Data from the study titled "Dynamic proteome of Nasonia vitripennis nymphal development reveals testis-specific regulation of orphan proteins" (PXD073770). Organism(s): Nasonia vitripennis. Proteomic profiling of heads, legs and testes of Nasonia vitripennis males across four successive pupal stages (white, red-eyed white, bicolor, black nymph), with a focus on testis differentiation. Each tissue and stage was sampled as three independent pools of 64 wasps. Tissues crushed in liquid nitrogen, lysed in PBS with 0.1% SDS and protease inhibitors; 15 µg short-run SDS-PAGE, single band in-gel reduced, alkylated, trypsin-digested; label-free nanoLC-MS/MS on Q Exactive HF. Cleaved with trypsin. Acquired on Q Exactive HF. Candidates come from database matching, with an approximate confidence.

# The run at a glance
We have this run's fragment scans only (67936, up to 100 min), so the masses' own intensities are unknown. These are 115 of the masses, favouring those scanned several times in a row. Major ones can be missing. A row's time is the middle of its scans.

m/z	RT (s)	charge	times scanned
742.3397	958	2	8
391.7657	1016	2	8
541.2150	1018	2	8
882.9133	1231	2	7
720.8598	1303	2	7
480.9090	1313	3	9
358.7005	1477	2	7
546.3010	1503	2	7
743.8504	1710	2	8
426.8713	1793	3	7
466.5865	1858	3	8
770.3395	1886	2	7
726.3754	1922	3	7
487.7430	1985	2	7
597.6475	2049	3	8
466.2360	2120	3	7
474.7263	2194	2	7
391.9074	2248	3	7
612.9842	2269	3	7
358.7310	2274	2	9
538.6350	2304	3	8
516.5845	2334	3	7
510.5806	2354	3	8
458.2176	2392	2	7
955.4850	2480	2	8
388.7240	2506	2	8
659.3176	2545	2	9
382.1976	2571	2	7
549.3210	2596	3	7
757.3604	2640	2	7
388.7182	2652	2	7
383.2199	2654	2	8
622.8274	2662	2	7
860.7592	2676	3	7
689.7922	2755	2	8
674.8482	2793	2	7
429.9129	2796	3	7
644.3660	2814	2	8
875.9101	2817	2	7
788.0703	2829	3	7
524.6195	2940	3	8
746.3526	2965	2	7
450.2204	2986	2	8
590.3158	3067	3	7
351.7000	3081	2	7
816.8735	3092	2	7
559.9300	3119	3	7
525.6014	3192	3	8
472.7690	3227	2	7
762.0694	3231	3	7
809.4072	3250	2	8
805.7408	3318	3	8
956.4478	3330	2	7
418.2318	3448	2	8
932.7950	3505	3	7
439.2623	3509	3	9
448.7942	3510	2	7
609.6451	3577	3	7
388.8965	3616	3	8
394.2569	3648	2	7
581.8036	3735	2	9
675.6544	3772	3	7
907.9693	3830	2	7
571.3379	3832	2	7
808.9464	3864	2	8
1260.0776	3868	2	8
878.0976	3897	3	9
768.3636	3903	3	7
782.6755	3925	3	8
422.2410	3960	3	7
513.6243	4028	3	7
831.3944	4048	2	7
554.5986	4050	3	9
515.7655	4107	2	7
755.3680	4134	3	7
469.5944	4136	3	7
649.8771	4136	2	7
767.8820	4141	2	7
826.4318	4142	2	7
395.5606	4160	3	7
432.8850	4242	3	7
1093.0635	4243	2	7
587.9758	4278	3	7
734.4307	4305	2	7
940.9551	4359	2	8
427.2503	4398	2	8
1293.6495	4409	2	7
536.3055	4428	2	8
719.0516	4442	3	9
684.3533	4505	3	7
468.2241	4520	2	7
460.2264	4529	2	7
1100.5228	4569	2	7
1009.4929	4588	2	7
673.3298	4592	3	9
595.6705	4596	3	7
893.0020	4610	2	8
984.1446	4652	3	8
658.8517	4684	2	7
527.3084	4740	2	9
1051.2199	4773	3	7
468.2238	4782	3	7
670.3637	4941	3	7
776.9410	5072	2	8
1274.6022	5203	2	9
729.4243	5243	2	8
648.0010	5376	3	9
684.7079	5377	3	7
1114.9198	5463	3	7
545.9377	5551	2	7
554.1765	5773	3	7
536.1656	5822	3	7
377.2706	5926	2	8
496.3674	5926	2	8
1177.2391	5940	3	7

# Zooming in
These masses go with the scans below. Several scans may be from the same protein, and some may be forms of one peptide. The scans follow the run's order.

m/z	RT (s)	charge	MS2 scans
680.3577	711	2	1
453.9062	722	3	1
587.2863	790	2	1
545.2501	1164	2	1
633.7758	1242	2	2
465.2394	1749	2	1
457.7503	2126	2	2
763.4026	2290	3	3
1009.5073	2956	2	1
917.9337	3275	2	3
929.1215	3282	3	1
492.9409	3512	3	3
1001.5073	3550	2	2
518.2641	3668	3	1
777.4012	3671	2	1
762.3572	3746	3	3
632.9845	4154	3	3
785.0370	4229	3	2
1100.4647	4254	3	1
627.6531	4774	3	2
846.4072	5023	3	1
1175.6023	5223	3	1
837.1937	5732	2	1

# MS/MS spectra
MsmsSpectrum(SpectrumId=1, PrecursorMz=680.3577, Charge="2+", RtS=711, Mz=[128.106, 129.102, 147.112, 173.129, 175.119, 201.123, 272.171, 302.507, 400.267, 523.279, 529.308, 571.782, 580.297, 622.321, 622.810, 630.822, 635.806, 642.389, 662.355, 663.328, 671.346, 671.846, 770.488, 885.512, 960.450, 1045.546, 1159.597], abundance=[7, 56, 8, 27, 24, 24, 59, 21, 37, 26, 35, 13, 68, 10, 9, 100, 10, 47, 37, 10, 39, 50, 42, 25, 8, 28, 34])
Best match: VTNC[+57.0215]DKLEKPR
Match confidence: very high
Could also be: none
Assigned peaks: 173.129: a2 | 175.119: y1 | 201.123: b2 | 272.171: y2 | 400.267: y3 | 523.279: y8++ | 529.308: y4 | 571.782: y9-NH3++ | 580.297: y9++ | 630.822: y10++ | 642.389: y5 | 671.346: precursor-H2O++ | 671.846: precursor-NH3++ | 770.488: y6 | 885.512: y7 | 960.450: b8 | 1045.546: y8 | 1159.597: y9

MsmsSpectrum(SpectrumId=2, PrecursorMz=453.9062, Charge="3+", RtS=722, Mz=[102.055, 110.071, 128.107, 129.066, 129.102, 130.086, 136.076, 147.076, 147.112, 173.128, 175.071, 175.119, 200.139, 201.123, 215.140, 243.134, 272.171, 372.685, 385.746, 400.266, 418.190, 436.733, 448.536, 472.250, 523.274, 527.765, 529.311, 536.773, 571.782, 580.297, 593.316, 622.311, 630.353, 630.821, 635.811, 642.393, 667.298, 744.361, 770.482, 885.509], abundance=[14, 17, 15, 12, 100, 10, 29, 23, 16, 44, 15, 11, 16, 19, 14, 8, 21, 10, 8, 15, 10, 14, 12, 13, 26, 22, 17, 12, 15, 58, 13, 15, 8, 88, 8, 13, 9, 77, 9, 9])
Same neutral mass as scan 1, at another charge and at about the same time. The peaks in common include scan 1's y3, y4, y5, y6, y7, y8++, y9++ and y10++.
Best match: VTNC[+57.0215]DKLEKPR
Match confidence: very high
Could also be: none
Assigned peaks: 102.055: imm. E | 173.128: a2 | 175.119: y1 | 201.123: b2 | 215.140: internal LE-CO | 243.134: internal LE | 272.171: y2 | 385.746: y6++ | 400.266: y3 | 523.274: y8++ | 529.311: y4 | 571.782: y9-NH3++ | 580.297: y9++ | 622.311: y10-NH3++ | 630.821: y10++ | 642.393: y5 | 770.482: y6 | 885.509: y7

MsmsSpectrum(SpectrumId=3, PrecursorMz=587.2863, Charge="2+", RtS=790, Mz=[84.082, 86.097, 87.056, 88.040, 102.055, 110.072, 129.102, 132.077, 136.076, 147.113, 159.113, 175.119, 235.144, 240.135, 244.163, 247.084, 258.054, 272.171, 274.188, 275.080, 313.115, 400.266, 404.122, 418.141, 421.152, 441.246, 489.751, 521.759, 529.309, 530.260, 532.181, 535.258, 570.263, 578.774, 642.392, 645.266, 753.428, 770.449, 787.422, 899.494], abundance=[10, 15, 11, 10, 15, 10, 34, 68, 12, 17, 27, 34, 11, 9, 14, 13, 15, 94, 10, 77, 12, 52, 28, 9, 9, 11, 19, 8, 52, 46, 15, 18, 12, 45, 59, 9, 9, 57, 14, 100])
Best match: NC[+57.0215]EQLEKPR
Match confidence: very high
Could also be: none
Assigned peaks: 84.082: imm. K-NH3 | 86.097: imm. L/I | 87.056: a1 | 102.055: imm. E | 175.119: y1 | 247.084: a2 | 258.054: b2-NH3 | 272.171: y2 | 275.080: b2 | 400.266: y3 | 404.122: b3 | 418.141: internal C[+57.0215]EQ | 441.246: y7-H2O++ | 529.309: y4 | 530.260: y8++ | 532.181: b4 | 578.774: precursor-NH3++ | 642.392: y5 | 645.266: b5 | 753.428: y6-NH3 | 770.449: y6 | 899.494: y7

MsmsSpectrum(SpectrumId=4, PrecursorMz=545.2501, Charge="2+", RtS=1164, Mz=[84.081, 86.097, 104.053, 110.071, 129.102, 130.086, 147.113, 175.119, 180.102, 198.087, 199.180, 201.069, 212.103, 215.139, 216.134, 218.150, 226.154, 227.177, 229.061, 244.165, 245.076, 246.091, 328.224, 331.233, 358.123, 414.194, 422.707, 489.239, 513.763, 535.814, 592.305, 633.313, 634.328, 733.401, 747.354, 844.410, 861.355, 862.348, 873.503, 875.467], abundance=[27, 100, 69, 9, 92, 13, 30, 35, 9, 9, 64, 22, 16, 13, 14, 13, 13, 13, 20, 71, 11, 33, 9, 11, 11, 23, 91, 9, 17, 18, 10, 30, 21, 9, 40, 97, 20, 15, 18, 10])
Best match: MNPNGC[+57.0215]QIR
Match confidence: very high
Could also be: none
Assigned peaks: 86.097: imm. L/I | 104.053: imm. M | 175.119: y1 | 212.103: internal NP | 229.061: b2-NH3 | 246.091: b2 | 414.194: y7-NH3++ | 422.707: y7++ | 633.313: y5 | 747.354: y6 | 844.410: y7

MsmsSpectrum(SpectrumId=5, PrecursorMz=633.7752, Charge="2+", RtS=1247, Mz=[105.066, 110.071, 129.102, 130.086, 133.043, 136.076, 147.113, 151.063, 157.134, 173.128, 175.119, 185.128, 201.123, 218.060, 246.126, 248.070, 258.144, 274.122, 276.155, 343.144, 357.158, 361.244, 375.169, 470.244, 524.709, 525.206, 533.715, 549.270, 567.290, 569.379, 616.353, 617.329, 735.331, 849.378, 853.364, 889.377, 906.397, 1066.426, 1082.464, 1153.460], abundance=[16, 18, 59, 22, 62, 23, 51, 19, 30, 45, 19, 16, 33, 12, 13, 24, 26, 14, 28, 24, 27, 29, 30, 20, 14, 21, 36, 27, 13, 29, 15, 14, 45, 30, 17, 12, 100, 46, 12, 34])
Best match: LSC[+57.0215]GNGEC[+57.0215]IEK
Match confidence: very high
Could also be: none
Assigned peaks: 129.102: y1-H2O | 130.086: y1-NH3 | 133.043: imm. C(cam) | 147.113: y1 | 173.128: a2 | 201.123: b2 | 218.060: internal C[+57.0215]G | 246.126: internal C[+57.0215]I-CO | 248.070: internal SC[+57.0215] | 258.144: y2-H2O | 274.122: internal C[+57.0215]I | 276.155: y2 | 343.144: b3-H2O | 524.709: y9-H2O++ | 525.206: y9-NH3++ | 533.715: y9++ | 549.270: y4 | 735.331: y6 | 849.378: y7 | 889.377: y8-NH3 | 906.397: y8 | 1066.426: y9 | 1153.460: y10

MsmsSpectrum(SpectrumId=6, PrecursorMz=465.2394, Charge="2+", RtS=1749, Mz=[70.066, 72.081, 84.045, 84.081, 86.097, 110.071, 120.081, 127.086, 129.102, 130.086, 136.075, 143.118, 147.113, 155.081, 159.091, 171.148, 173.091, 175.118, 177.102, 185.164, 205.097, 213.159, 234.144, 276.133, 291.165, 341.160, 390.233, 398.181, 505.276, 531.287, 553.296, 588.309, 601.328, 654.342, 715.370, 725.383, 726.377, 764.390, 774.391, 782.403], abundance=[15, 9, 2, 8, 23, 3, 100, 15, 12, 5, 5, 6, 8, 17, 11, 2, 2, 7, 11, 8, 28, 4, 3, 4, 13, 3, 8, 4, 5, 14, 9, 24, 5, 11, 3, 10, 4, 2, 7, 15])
Best match: FGATYVGSK
Match confidence: very high
Could also be: none
Assigned peaks: 72.081: imm. V | 84.081: imm. K-NH3 | 120.081: imm. F | 129.102: y1-H2O | 130.086: y1-NH3 | 136.075: imm. Y | 147.113: y1 | 173.091: internal AT | 177.102: a2 | 205.097: b2 | 234.144: y2 | 276.133: b3 | 291.165: y3 | 390.233: y4 | 553.296: y5 | 654.342: y6 | 725.383: y7 | 764.390: y8-H2O | 782.403: y8
Probably mixed in: GPWGPTASR [z=2] - 155.081: b2 | 175.118: y1 | 341.160: b3 | 398.181: b4 | 531.287: y5 | 588.309: y6 | 774.391: y7

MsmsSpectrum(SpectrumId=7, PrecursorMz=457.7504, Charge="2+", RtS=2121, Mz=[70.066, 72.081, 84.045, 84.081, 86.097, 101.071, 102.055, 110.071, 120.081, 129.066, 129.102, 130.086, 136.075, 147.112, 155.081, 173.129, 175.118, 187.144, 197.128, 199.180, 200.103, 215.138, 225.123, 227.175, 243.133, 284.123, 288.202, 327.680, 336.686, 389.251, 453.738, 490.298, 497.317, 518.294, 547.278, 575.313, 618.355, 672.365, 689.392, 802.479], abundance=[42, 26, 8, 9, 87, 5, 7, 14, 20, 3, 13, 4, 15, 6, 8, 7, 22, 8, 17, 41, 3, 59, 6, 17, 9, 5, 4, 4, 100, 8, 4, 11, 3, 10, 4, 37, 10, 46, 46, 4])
Best match: ELPGETLR
Match confidence: very high
Could also be: none
Assigned peaks: 70.066: imm. P | 84.045: imm. E-H2O | 86.097: imm. L/I | 102.055: a1 | 155.081: internal PG | 175.118: y1 | 215.138: a2 | 225.123: b2-H2O | 243.133: b2 | 284.123: internal PGE | 288.202: y2 | 327.680: y6-H2O++ | 336.686: y6++ | 389.251: y3 | 518.294: y4 | 575.313: y5 | 672.365: y6
Probably mixed in: LLAQTTLR [z=2] - 227.175: b2 | 490.298: y4 | 618.355: y5 | 689.392: y6 | 802.479: y7

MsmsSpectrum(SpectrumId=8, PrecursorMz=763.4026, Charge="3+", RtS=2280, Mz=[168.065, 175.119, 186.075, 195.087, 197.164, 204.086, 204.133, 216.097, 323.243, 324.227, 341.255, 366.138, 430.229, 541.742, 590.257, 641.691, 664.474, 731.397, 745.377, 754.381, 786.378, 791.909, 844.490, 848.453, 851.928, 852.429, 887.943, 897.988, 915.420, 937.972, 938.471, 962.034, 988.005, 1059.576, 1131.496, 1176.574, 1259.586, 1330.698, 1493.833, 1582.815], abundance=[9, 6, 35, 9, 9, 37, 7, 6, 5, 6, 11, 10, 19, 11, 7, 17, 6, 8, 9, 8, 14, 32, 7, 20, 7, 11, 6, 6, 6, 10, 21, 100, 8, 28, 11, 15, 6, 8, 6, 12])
Best match: KVLPILKT[+365.1322]DEPVC[+57.0215]PEGK
Match confidence: high
Could also be: none
Assigned peaks: 168.065: HexNAc-2H2O | 186.075: HexNAc-H2O | 204.086: HexNAc | 204.133: y2 | 323.243: b3-H2O | 324.227: b3-NH3 | 341.255: b3 | 366.138: HexHexNAc | 430.229: y4 | 590.257: y5 | 641.691: Y0+++ | 664.474: b6 | 786.378: y7 | 791.909: y14++ | 848.453: y15++ | 897.988: y16++ | 915.420: y8 | 962.034: Y0++ | 1131.496: y10 | 1259.586: y11 | 1493.833: b13 | 1582.815: y14

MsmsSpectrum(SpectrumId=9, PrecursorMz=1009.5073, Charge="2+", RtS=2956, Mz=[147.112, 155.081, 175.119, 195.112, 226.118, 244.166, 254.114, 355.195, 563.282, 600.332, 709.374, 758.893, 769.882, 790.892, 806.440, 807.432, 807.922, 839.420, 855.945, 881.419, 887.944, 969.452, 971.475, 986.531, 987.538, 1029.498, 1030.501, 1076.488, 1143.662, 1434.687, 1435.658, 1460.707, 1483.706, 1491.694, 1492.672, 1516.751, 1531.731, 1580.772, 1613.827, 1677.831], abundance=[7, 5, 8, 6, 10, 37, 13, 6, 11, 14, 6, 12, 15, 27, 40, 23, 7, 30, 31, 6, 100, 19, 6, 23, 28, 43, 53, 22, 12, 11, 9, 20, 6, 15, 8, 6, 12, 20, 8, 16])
Best match: ATAPPPPTM[+15.9949]GFQPPPAAEPK
Match confidence: high
Could also be: none
Assigned peaks: 147.112: y1 | 155.081: b2-H2O | 195.112: internal PP | 226.118: b3-H2O | 244.166: y2 | 355.195: y3-H2O | 563.282: internal PPPAAE | 758.893: y15-CH4SO++ | 790.892: y15++ | 806.440: y8 | 839.420: y16++ | 855.945: y17-CH4SO++ | 887.944: y17++ | 1580.772: y15 | 1613.827: y16-CH4SO | 1677.831: y16

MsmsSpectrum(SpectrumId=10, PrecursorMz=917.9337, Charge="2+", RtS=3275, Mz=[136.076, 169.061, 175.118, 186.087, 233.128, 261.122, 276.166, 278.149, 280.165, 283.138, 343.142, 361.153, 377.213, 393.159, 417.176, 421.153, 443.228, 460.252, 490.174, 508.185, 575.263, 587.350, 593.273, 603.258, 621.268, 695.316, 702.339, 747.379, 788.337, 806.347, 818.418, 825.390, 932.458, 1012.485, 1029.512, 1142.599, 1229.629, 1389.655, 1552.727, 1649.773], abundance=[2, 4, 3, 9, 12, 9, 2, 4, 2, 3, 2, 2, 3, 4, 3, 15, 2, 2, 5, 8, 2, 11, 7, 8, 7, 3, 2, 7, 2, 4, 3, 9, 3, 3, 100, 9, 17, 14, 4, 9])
Best match: GQPYC[+57.0215]SLPNAC[+57.0215]PLTTR
Match confidence: very high
Could also be: none
Assigned peaks: 136.076: imm. Y | 169.061: b2-NH3 | 175.118: y1 | 186.087: b2 | 233.128: internal PY-CO | 261.122: internal PY | 276.166: y2 | 283.138: b3 | 343.142: internal C[+57.0215]SL-H2O | 361.153: internal C[+57.0215]SL | 377.213: y3 | 421.153: internal PYC[+57.0215] | 508.185: internal PYC[+57.0215]S | 587.350: y5 | 621.268: internal PYC[+57.0215]SL | 747.379: y6 | 788.337: b7-H2O | 806.347: b7 | 818.418: y7 | 825.390: y14++ | 932.458: y8 | 1012.485: y9-NH3 | 1029.512: y9 | 1142.599: y10 | 1229.629: y11 | 1389.655: y12 | 1552.727: y13 | 1649.773: y14

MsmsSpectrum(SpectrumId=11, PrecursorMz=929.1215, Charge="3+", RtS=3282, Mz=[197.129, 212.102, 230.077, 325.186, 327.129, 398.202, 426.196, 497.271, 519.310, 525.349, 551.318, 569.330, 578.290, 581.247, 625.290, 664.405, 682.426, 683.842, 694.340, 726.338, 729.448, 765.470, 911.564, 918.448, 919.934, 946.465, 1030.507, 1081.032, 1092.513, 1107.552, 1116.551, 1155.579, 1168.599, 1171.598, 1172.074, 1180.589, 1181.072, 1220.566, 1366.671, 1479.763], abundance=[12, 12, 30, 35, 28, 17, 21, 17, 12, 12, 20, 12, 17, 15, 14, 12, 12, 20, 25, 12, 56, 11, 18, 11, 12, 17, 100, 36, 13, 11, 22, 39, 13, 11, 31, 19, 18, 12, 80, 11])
Best match: DNPVQATPAGPEELPNPGTMEDLHKK
Match confidence: high
Could also be: none
Assigned peaks: 197.129: internal PV | 212.102: internal NP | 230.077: b2 | 325.186: internal PVQ | 327.129: b3 | 398.202: a4 | 426.196: b4 | 497.271: internal PVQAT | 525.349: y4 | 578.290: y10++ | 625.290: b6 | 683.842: y12++ | 726.338: b7 | 946.465: y17++ | 1030.507: y19++ | 1081.032: y20++ | 1107.552: y21-H2O++ | 1116.551: y21++ | 1155.579: y10 | 1172.074: y22-NH3++ | 1180.589: y22++ | 1366.671: y12 | 1479.763: y13

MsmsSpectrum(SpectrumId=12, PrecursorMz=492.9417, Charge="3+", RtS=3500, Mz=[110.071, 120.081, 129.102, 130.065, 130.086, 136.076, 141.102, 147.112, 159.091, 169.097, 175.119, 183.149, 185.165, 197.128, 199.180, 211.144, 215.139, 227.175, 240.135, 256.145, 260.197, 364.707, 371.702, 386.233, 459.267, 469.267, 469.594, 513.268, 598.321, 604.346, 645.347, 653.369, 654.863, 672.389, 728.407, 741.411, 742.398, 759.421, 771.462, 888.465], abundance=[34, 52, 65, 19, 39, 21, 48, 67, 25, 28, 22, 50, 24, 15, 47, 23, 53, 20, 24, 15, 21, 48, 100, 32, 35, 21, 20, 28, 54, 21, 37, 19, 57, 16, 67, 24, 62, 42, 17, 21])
Best match: APLGLHFHASWLK
Match confidence: very high
Could also be: none
Assigned peaks: 110.071: imm. H | 120.081: imm. F | 129.102: y1-H2O | 130.086: y1-NH3 | 141.102: a2 | 147.112: y1 | 159.091: imm. W | 169.097: b2 | 260.197: y2 | 513.268: y8++ | 598.321: y10++ | 604.346: y5 | 654.863: y11++ | 888.465: y7

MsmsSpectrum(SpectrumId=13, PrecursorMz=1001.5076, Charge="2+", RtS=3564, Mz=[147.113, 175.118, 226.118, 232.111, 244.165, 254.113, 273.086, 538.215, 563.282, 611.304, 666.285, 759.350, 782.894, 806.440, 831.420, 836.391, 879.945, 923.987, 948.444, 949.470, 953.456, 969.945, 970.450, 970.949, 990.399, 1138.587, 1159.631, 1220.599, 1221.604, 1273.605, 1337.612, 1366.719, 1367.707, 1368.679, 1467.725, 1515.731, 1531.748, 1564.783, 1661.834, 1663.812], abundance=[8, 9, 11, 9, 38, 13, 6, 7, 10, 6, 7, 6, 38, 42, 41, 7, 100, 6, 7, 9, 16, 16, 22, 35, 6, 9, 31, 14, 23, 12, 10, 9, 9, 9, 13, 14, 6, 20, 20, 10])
Relative to scan 9, this peptide measures about 16.00 Da lighter. Recurring here: scan 9's y1, y2 and y8. Shifted by that mass, divided by the ion's charge: scan 9's y15 to 1564.783, y15++ to 782.894, y16 to 1661.834, y16++ to 831.420, y17++ to 879.945.
Best match: ATAPPPPTMGFQPPPAAEPK
Match confidence: high
Could also be: none
Assigned peaks: 147.113: y1 | 226.118: b3-H2O | 244.165: y2 | 563.282: internal PPPAAE | 782.894: y15++ | 806.440: y8 | 831.420: y16++ | 879.945: y17++ | 1138.587: y11 | 1467.725: y14 | 1564.783: y15 | 1661.834: y16

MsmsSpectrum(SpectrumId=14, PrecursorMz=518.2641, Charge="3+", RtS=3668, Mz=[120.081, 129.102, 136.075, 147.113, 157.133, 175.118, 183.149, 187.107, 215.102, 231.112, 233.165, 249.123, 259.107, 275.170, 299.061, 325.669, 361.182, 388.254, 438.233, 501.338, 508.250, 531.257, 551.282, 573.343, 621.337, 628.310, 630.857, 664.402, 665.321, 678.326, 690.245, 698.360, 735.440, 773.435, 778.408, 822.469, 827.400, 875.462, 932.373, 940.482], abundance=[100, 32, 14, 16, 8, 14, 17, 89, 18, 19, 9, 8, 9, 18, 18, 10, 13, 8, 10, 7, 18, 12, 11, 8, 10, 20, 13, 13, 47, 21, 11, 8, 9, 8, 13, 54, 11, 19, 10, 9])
Best match: C[+57.0215]KEIFPINFEGAK
Match confidence: very high
Could also be: none
Assigned peaks: 120.081: imm. F | 129.102: y1-H2O | 147.113: y1 | 275.170: y3 | 438.233: y8++ | 531.257: b4 | 551.282: y5 | 665.321: y6 | 678.326: b5 | 778.408: y7 | 875.462: y8
Probably mixed in: DVSAYLLQK [z=2] - 215.102: b2 | 388.254: y3 | 501.338: y4 | 664.402: y5 | 735.440: y6 | 822.469: y7

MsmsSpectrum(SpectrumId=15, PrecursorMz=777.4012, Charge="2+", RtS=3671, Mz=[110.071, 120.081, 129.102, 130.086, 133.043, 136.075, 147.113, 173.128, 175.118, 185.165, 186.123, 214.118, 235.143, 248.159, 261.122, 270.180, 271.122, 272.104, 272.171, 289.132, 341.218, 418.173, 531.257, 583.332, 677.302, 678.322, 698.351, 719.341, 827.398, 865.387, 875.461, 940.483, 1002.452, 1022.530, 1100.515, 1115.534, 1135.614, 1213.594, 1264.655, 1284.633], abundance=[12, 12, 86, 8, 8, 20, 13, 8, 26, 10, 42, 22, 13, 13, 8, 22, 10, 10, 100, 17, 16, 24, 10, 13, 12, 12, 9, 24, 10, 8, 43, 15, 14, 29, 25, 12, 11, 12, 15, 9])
Best match: C[+57.0215]KEIFPINFEGAK selected as M+1
Match confidence: high
Could also be: none
Assigned peaks: 120.081: imm. F | 129.102: y1-H2O | 130.086: y1-NH3 | 133.043: a1 | 147.113: y1 | 271.122: b2-H2O | 272.104: b2-NH3 | 289.132: b2 | 418.173: b3 | 531.257: b4 | 678.322: b5 | 875.461: y8 | 1022.530: y9 | 1135.614: y10 | 1264.655: y11

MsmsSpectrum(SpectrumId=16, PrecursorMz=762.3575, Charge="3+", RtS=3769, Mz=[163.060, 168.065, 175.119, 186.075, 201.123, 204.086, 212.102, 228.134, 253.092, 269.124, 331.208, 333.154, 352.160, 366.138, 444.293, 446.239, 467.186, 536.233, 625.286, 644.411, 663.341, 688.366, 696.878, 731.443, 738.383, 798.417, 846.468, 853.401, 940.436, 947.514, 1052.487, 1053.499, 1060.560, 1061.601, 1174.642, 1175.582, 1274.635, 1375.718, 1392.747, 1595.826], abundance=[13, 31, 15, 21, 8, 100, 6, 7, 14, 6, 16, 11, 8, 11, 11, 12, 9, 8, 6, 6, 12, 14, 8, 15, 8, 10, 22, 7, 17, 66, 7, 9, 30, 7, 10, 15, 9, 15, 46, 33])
Best match: FAN[+892.3172]ITDSSIIGVR
Match confidence: high
Could also be: none
Assigned peaks: 168.065: HexNAc-2H2O | 175.119: y1 | 186.075: HexNAc-H2O | 201.123: internal SI | 204.086: HexNAc | 228.134: internal NI | 331.208: y3 | 333.154: b3 | 366.138: HexHexNAc | 444.293: y4 | 446.239: b4 | 644.411: y6 | 696.878: Y0++ | 731.443: y7 | 798.417: Y1++ | 846.468: y8 | 947.514: y9 | 1174.642: y11 | 1392.747: Y0 | 1595.826: Y1

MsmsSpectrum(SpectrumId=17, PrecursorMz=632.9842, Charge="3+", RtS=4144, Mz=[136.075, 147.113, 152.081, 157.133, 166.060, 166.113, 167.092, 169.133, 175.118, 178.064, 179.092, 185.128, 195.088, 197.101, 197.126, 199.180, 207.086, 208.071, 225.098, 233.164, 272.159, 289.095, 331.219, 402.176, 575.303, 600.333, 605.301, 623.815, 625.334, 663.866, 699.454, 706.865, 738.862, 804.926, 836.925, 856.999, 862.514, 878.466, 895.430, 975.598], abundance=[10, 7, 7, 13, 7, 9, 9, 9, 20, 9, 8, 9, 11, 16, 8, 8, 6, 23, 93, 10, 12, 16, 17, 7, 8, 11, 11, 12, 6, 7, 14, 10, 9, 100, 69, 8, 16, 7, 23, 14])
Best match: SHPVWEIVM[+15.9949]NELDRR
Match confidence: high
Could also be: none
Assigned peaks: 166.113: y2++ | 175.118: y1 | 197.101: a2 | 207.086: b2-H2O | 225.098: b2 | 331.219: y2 | 625.334: internal PVWEI | 706.865: y11-CH4SO++ | 738.862: y11++ | 804.926: y13-CH4SO++ | 836.925: y13++

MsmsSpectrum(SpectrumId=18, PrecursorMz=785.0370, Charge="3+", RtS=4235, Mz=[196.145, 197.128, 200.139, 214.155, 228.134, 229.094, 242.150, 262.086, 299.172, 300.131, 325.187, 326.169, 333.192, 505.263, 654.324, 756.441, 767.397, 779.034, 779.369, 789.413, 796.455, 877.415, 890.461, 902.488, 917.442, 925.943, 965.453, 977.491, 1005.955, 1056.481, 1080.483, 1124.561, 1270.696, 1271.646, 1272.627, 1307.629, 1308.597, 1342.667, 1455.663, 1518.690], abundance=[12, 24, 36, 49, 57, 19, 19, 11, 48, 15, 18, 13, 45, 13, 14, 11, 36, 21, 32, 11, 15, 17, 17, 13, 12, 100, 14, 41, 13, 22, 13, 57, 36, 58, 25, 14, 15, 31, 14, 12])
Best match: QITC[+57.0215]PGGLAFDLDKQTC[+57.0215]DWK
Match confidence: high
Could also be: none
Assigned peaks: 214.155: a2 | 228.134: internal GGL | 242.150: b2 | 299.172: internal GGLA | 325.187: b3-H2O | 326.169: b3-NH3 | 333.192: y2 | 779.034: precursor-H2O+++ | 779.369: precursor-NH3+++ | 877.415: y15++ | 925.943: y16++ | 965.453: y7 | 1005.955: y17++ | 1056.481: y18++ | 1080.483: y8 | 1308.597: y10 | 1455.663: y11

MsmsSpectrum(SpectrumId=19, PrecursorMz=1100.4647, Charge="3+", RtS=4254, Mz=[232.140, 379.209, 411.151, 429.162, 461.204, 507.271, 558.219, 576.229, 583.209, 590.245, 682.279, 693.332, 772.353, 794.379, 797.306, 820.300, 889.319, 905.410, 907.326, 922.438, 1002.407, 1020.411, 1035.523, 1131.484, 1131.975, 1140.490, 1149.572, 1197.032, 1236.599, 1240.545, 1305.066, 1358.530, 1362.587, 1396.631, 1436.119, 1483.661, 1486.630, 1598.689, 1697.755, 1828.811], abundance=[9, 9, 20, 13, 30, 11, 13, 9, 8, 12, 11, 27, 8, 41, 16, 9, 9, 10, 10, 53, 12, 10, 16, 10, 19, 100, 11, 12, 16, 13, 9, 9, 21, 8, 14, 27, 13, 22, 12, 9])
Best match: DDPTFDESLPGC[+57.0215]HMVDSC[+57.0215]SNIQTGEQFGR
Match confidence: very high
Could also be: none
Assigned peaks: 232.140: y2 | 379.209: y3 | 411.151: b4-H2O | 429.162: b4 | 461.204: internal DPTF | 507.271: y4 | 558.219: b5-H2O | 576.229: b5 | 583.209: internal PGC[+57.0215]HM | 590.245: internal PTFDE | 682.279: internal PGC[+57.0215]HMV | 693.332: y6 | 794.379: y7 | 820.300: b7 | 889.319: b8-H2O | 905.410: y8-NH3 | 907.326: b8 | 922.438: y8 | 1002.407: b9-H2O | 1020.411: b9 | 1035.523: y9 | 1131.484: y20-H2O++ | 1131.975: y20-NH3++ | 1140.490: y20++ | 1149.572: y10 | 1197.032: y21++ | 1236.599: y11 | 1240.545: y22++ | 1305.066: y23++ | 1362.587: y24++ | 1396.631: y12 | 1436.119: y25++ | 1483.661: y13 | 1486.630: y26++ | 1598.689: y14 | 1697.755: y15 | 1828.811: y16

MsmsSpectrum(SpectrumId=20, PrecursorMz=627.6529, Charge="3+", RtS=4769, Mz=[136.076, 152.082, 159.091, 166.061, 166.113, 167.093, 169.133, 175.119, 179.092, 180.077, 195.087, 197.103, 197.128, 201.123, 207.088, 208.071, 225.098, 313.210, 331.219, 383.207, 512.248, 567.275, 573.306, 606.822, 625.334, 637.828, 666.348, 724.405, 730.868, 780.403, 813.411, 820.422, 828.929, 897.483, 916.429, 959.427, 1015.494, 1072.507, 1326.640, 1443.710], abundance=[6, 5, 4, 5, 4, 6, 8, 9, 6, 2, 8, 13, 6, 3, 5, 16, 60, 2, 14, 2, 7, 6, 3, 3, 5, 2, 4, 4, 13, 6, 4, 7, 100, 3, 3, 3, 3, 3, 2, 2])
Compared with scan 17, the neutral mass is about 15.99 Da lighter. The peaks in common include that scan's b2, y1, y2 and y2++. Shifted by that mass, divided by the ion's charge: that scan's y11++ to 730.868, y13++ to 828.929.
Best match: SHPVWEIVMNELDRR
Match confidence: very high
Could also be: none
Assigned peaks: 159.091: imm. W | 166.113: y2++ | 169.133: internal PV-CO | 175.119: y1 | 197.103: a2 | 197.128: internal PV | 207.088: b2-H2O | 225.098: b2 | 313.210: y2-H2O | 331.219: y2 | 383.207: internal PVW | 512.248: internal PVWE | 573.306: y9++ | 625.334: internal PVWEI | 637.828: y10++ | 724.405: internal PVWEIV | 730.868: y11++ | 780.403: y12++ | 820.422: y13-NH3++ | 828.929: y13++ | 916.429: y7-NH3 | 1015.494: y8-NH3 | 1443.710: y11-NH3

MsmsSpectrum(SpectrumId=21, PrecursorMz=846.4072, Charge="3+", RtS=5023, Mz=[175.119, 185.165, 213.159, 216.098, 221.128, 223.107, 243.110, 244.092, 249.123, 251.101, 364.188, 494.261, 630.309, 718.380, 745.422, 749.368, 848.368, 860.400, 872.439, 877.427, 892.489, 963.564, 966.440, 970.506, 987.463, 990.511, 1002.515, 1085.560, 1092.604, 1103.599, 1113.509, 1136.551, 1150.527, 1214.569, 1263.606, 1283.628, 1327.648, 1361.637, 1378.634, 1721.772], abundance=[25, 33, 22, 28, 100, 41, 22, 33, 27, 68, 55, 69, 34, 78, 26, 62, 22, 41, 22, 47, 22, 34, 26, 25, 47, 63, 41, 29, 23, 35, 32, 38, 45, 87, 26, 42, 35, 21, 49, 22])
Best match: TFNGAVNIDNIDLYDEIFNGHR
Match confidence: high
Could also be: none
Assigned peaks: 175.119: y1 | 221.128: a2 | 243.110: internal NGA | 249.123: b2 | 630.309: y5 | 872.439: y7 | 987.463: y8 | 1150.527: y9 | 1263.606: y10 | 1378.634: y11

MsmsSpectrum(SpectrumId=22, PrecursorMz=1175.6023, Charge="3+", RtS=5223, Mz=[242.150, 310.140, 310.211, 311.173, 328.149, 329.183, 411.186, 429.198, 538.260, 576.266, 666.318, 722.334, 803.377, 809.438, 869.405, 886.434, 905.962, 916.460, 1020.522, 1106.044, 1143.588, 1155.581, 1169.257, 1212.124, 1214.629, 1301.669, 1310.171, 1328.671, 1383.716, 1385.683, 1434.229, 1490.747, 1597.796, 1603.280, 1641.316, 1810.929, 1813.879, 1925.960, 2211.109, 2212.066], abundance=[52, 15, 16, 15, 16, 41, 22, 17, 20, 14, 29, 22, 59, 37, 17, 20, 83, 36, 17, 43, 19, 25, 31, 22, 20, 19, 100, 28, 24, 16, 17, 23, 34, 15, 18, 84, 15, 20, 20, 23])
Best match: QLSPTETFPVLVGDIDPTGNLNANIIHQFTDR selected as M+2
Match confidence: very high
Could also be: none
Assigned peaks: 242.150: b2 | 310.140: internal PTE-H2O | 310.211: internal PVL | 311.173: b3-H2O | 328.149: internal PTE | 329.183: b3 | 429.198: internal PTET | 538.260: y4 | 576.266: internal PTETF | 666.318: y5 | 803.377: y6 | 886.434: b8-H2O | 905.962: y16++ | 916.460: y7 | 1106.044: y20++ | 1143.588: y9 | 1155.581: y21++ | 1169.257: precursor-NH3+++ | 1212.124: y22++ | 1214.629: y10 | 1301.669: y24-NH3++ | 1310.171: y24++ | 1328.671: y11 | 1383.716: y25++ | 1434.229: y26++ | 1597.796: y29++ | 1641.316: y30++ | 1810.929: y16 | 1925.960: y17 | 2211.109: y20

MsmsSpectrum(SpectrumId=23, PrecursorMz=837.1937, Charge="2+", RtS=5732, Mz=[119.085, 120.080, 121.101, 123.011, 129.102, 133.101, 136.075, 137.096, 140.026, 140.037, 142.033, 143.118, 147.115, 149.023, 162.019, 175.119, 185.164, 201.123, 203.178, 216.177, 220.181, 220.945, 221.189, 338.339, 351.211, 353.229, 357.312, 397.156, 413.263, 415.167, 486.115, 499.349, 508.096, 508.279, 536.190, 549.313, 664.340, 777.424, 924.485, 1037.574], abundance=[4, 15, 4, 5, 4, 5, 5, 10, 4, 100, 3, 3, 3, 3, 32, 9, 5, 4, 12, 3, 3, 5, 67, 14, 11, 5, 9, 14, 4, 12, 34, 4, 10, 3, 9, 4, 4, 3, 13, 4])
Best match: no confident match

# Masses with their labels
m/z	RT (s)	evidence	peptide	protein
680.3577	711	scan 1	VTNC[+57.0215]DKLEKPR	a variant or close relative of Chitin-binding type-2 domain-containing protein (A0A7M7HDI1)
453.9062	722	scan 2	VTNC[+57.0215]DKLEKPR	a variant or close relative of Chitin-binding type-2 domain-containing protein (A0A7M7HDI1)
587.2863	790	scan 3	NC[+57.0215]EQLEKPR	Chitin-binding type-2 domain-containing protein (A0A7M7HDI1)
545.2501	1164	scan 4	MNPNGC[+57.0215]QIR	Chitin-binding type-2 domain-containing protein (A0A7M7HDI1)
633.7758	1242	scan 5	LSC[+57.0215]GNGEC[+57.0215]IEK	Chitin-binding type-2 domain-containing protein (A0A7M7HDI1)
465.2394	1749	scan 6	FGATYVGSK	Mitochondrial import receptor subunit TOM40 homolog 1 (A0A7M7LJZ7)
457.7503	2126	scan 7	ELPGETLR	Chitin-binding type-2 domain-containing protein (A0A7M7HDI1)
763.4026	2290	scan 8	KVLPILKT[+365.1322]DEPVC[+57.0215]PEGK	Chitin-binding type-2 domain-containing protein (A0A7M7HDI1)
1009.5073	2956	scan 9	ATAPPPPTM[+15.9949]GFQPPPAAEPK	Mitochondrial import receptor subunit TOM40 homolog 1 (A0A7M7LJZ7)
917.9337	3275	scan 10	GQPYC[+57.0215]SLPNAC[+57.0215]PLTTR	Chitin-binding type-2 domain-containing protein (A0A7M7HDI1)
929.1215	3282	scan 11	DNPVQATPAGPEELPNPGTMEDLHKK	Mitochondrial import receptor subunit TOM40 homolog 1 (A0A7M7LJZ7)
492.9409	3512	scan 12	APLGLHFHASWLK	Chitin-binding type-2 domain-containing protein (A0A7M7HDI1)
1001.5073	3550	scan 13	ATAPPPPTMGFQPPPAAEPK	Mitochondrial import receptor subunit TOM40 homolog 1 (A0A7M7LJZ7)
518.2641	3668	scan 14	C[+57.0215]KEIFPINFEGAK	Mitochondrial import receptor subunit TOM40 homolog 1 (A0A7M7LJZ7)
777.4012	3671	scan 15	C[+57.0215]KEIFPINFEGAK selected as M+1	Mitochondrial import receptor subunit TOM40 homolog 1 (A0A7M7LJZ7)
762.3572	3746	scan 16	FAN[+892.3172]ITDSSIIGVR	Chitin-binding type-2 domain-containing protein (A0A7M7HDI1)
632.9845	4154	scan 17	SHPVWEIVM[+15.9949]NELDRR	Chitin-binding type-2 domain-containing protein (A0A7M7HDI1)
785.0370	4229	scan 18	QITC[+57.0215]PGGLAFDLDKQTC[+57.0215]DWK	a variant or close relative of Chitin-binding type-2 domain-containing protein (A0A7M7HDI1)
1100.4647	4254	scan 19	DDPTFDESLPGC[+57.0215]HMVDSC[+57.0215]SNIQTGEQFGR	Chitin-binding type-2 domain-containing protein (A0A7M7HDI1)
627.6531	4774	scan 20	SHPVWEIVMNELDRR	Chitin-binding type-2 domain-containing protein (A0A7M7HDI1)
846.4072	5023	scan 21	TFNGAVNIDNIDLYDEIFNGHR	Chitin-binding type-2 domain-containing protein (A0A7M7HDI1)
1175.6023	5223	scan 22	QLSPTETFPVLVGDIDPTGNLNANIIHQFTDR selected as M+2	Mitochondrial import receptor subunit TOM40 homolog 1 (A0A7M7LJZ7)
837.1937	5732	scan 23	unassigned	-

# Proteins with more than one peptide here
- Scans 1, 2, 3, 4, 5, 7, 8, 10, 12, 16, 17, 18, 19, 20 and 21: 13 peptides of Chitin-binding type-2 domain-containing protein (100122740, A0A7M7HDI1) or of its close relatives.
- Scans 6, 9, 11, 13, 14, 15 and 22: 5 peptides of Mitochondrial import receptor subunit TOM40 homolog 1 (100124015, A0A7M7LJZ7). These scans cover residues 7-65 and 94-134 of its 327 residues.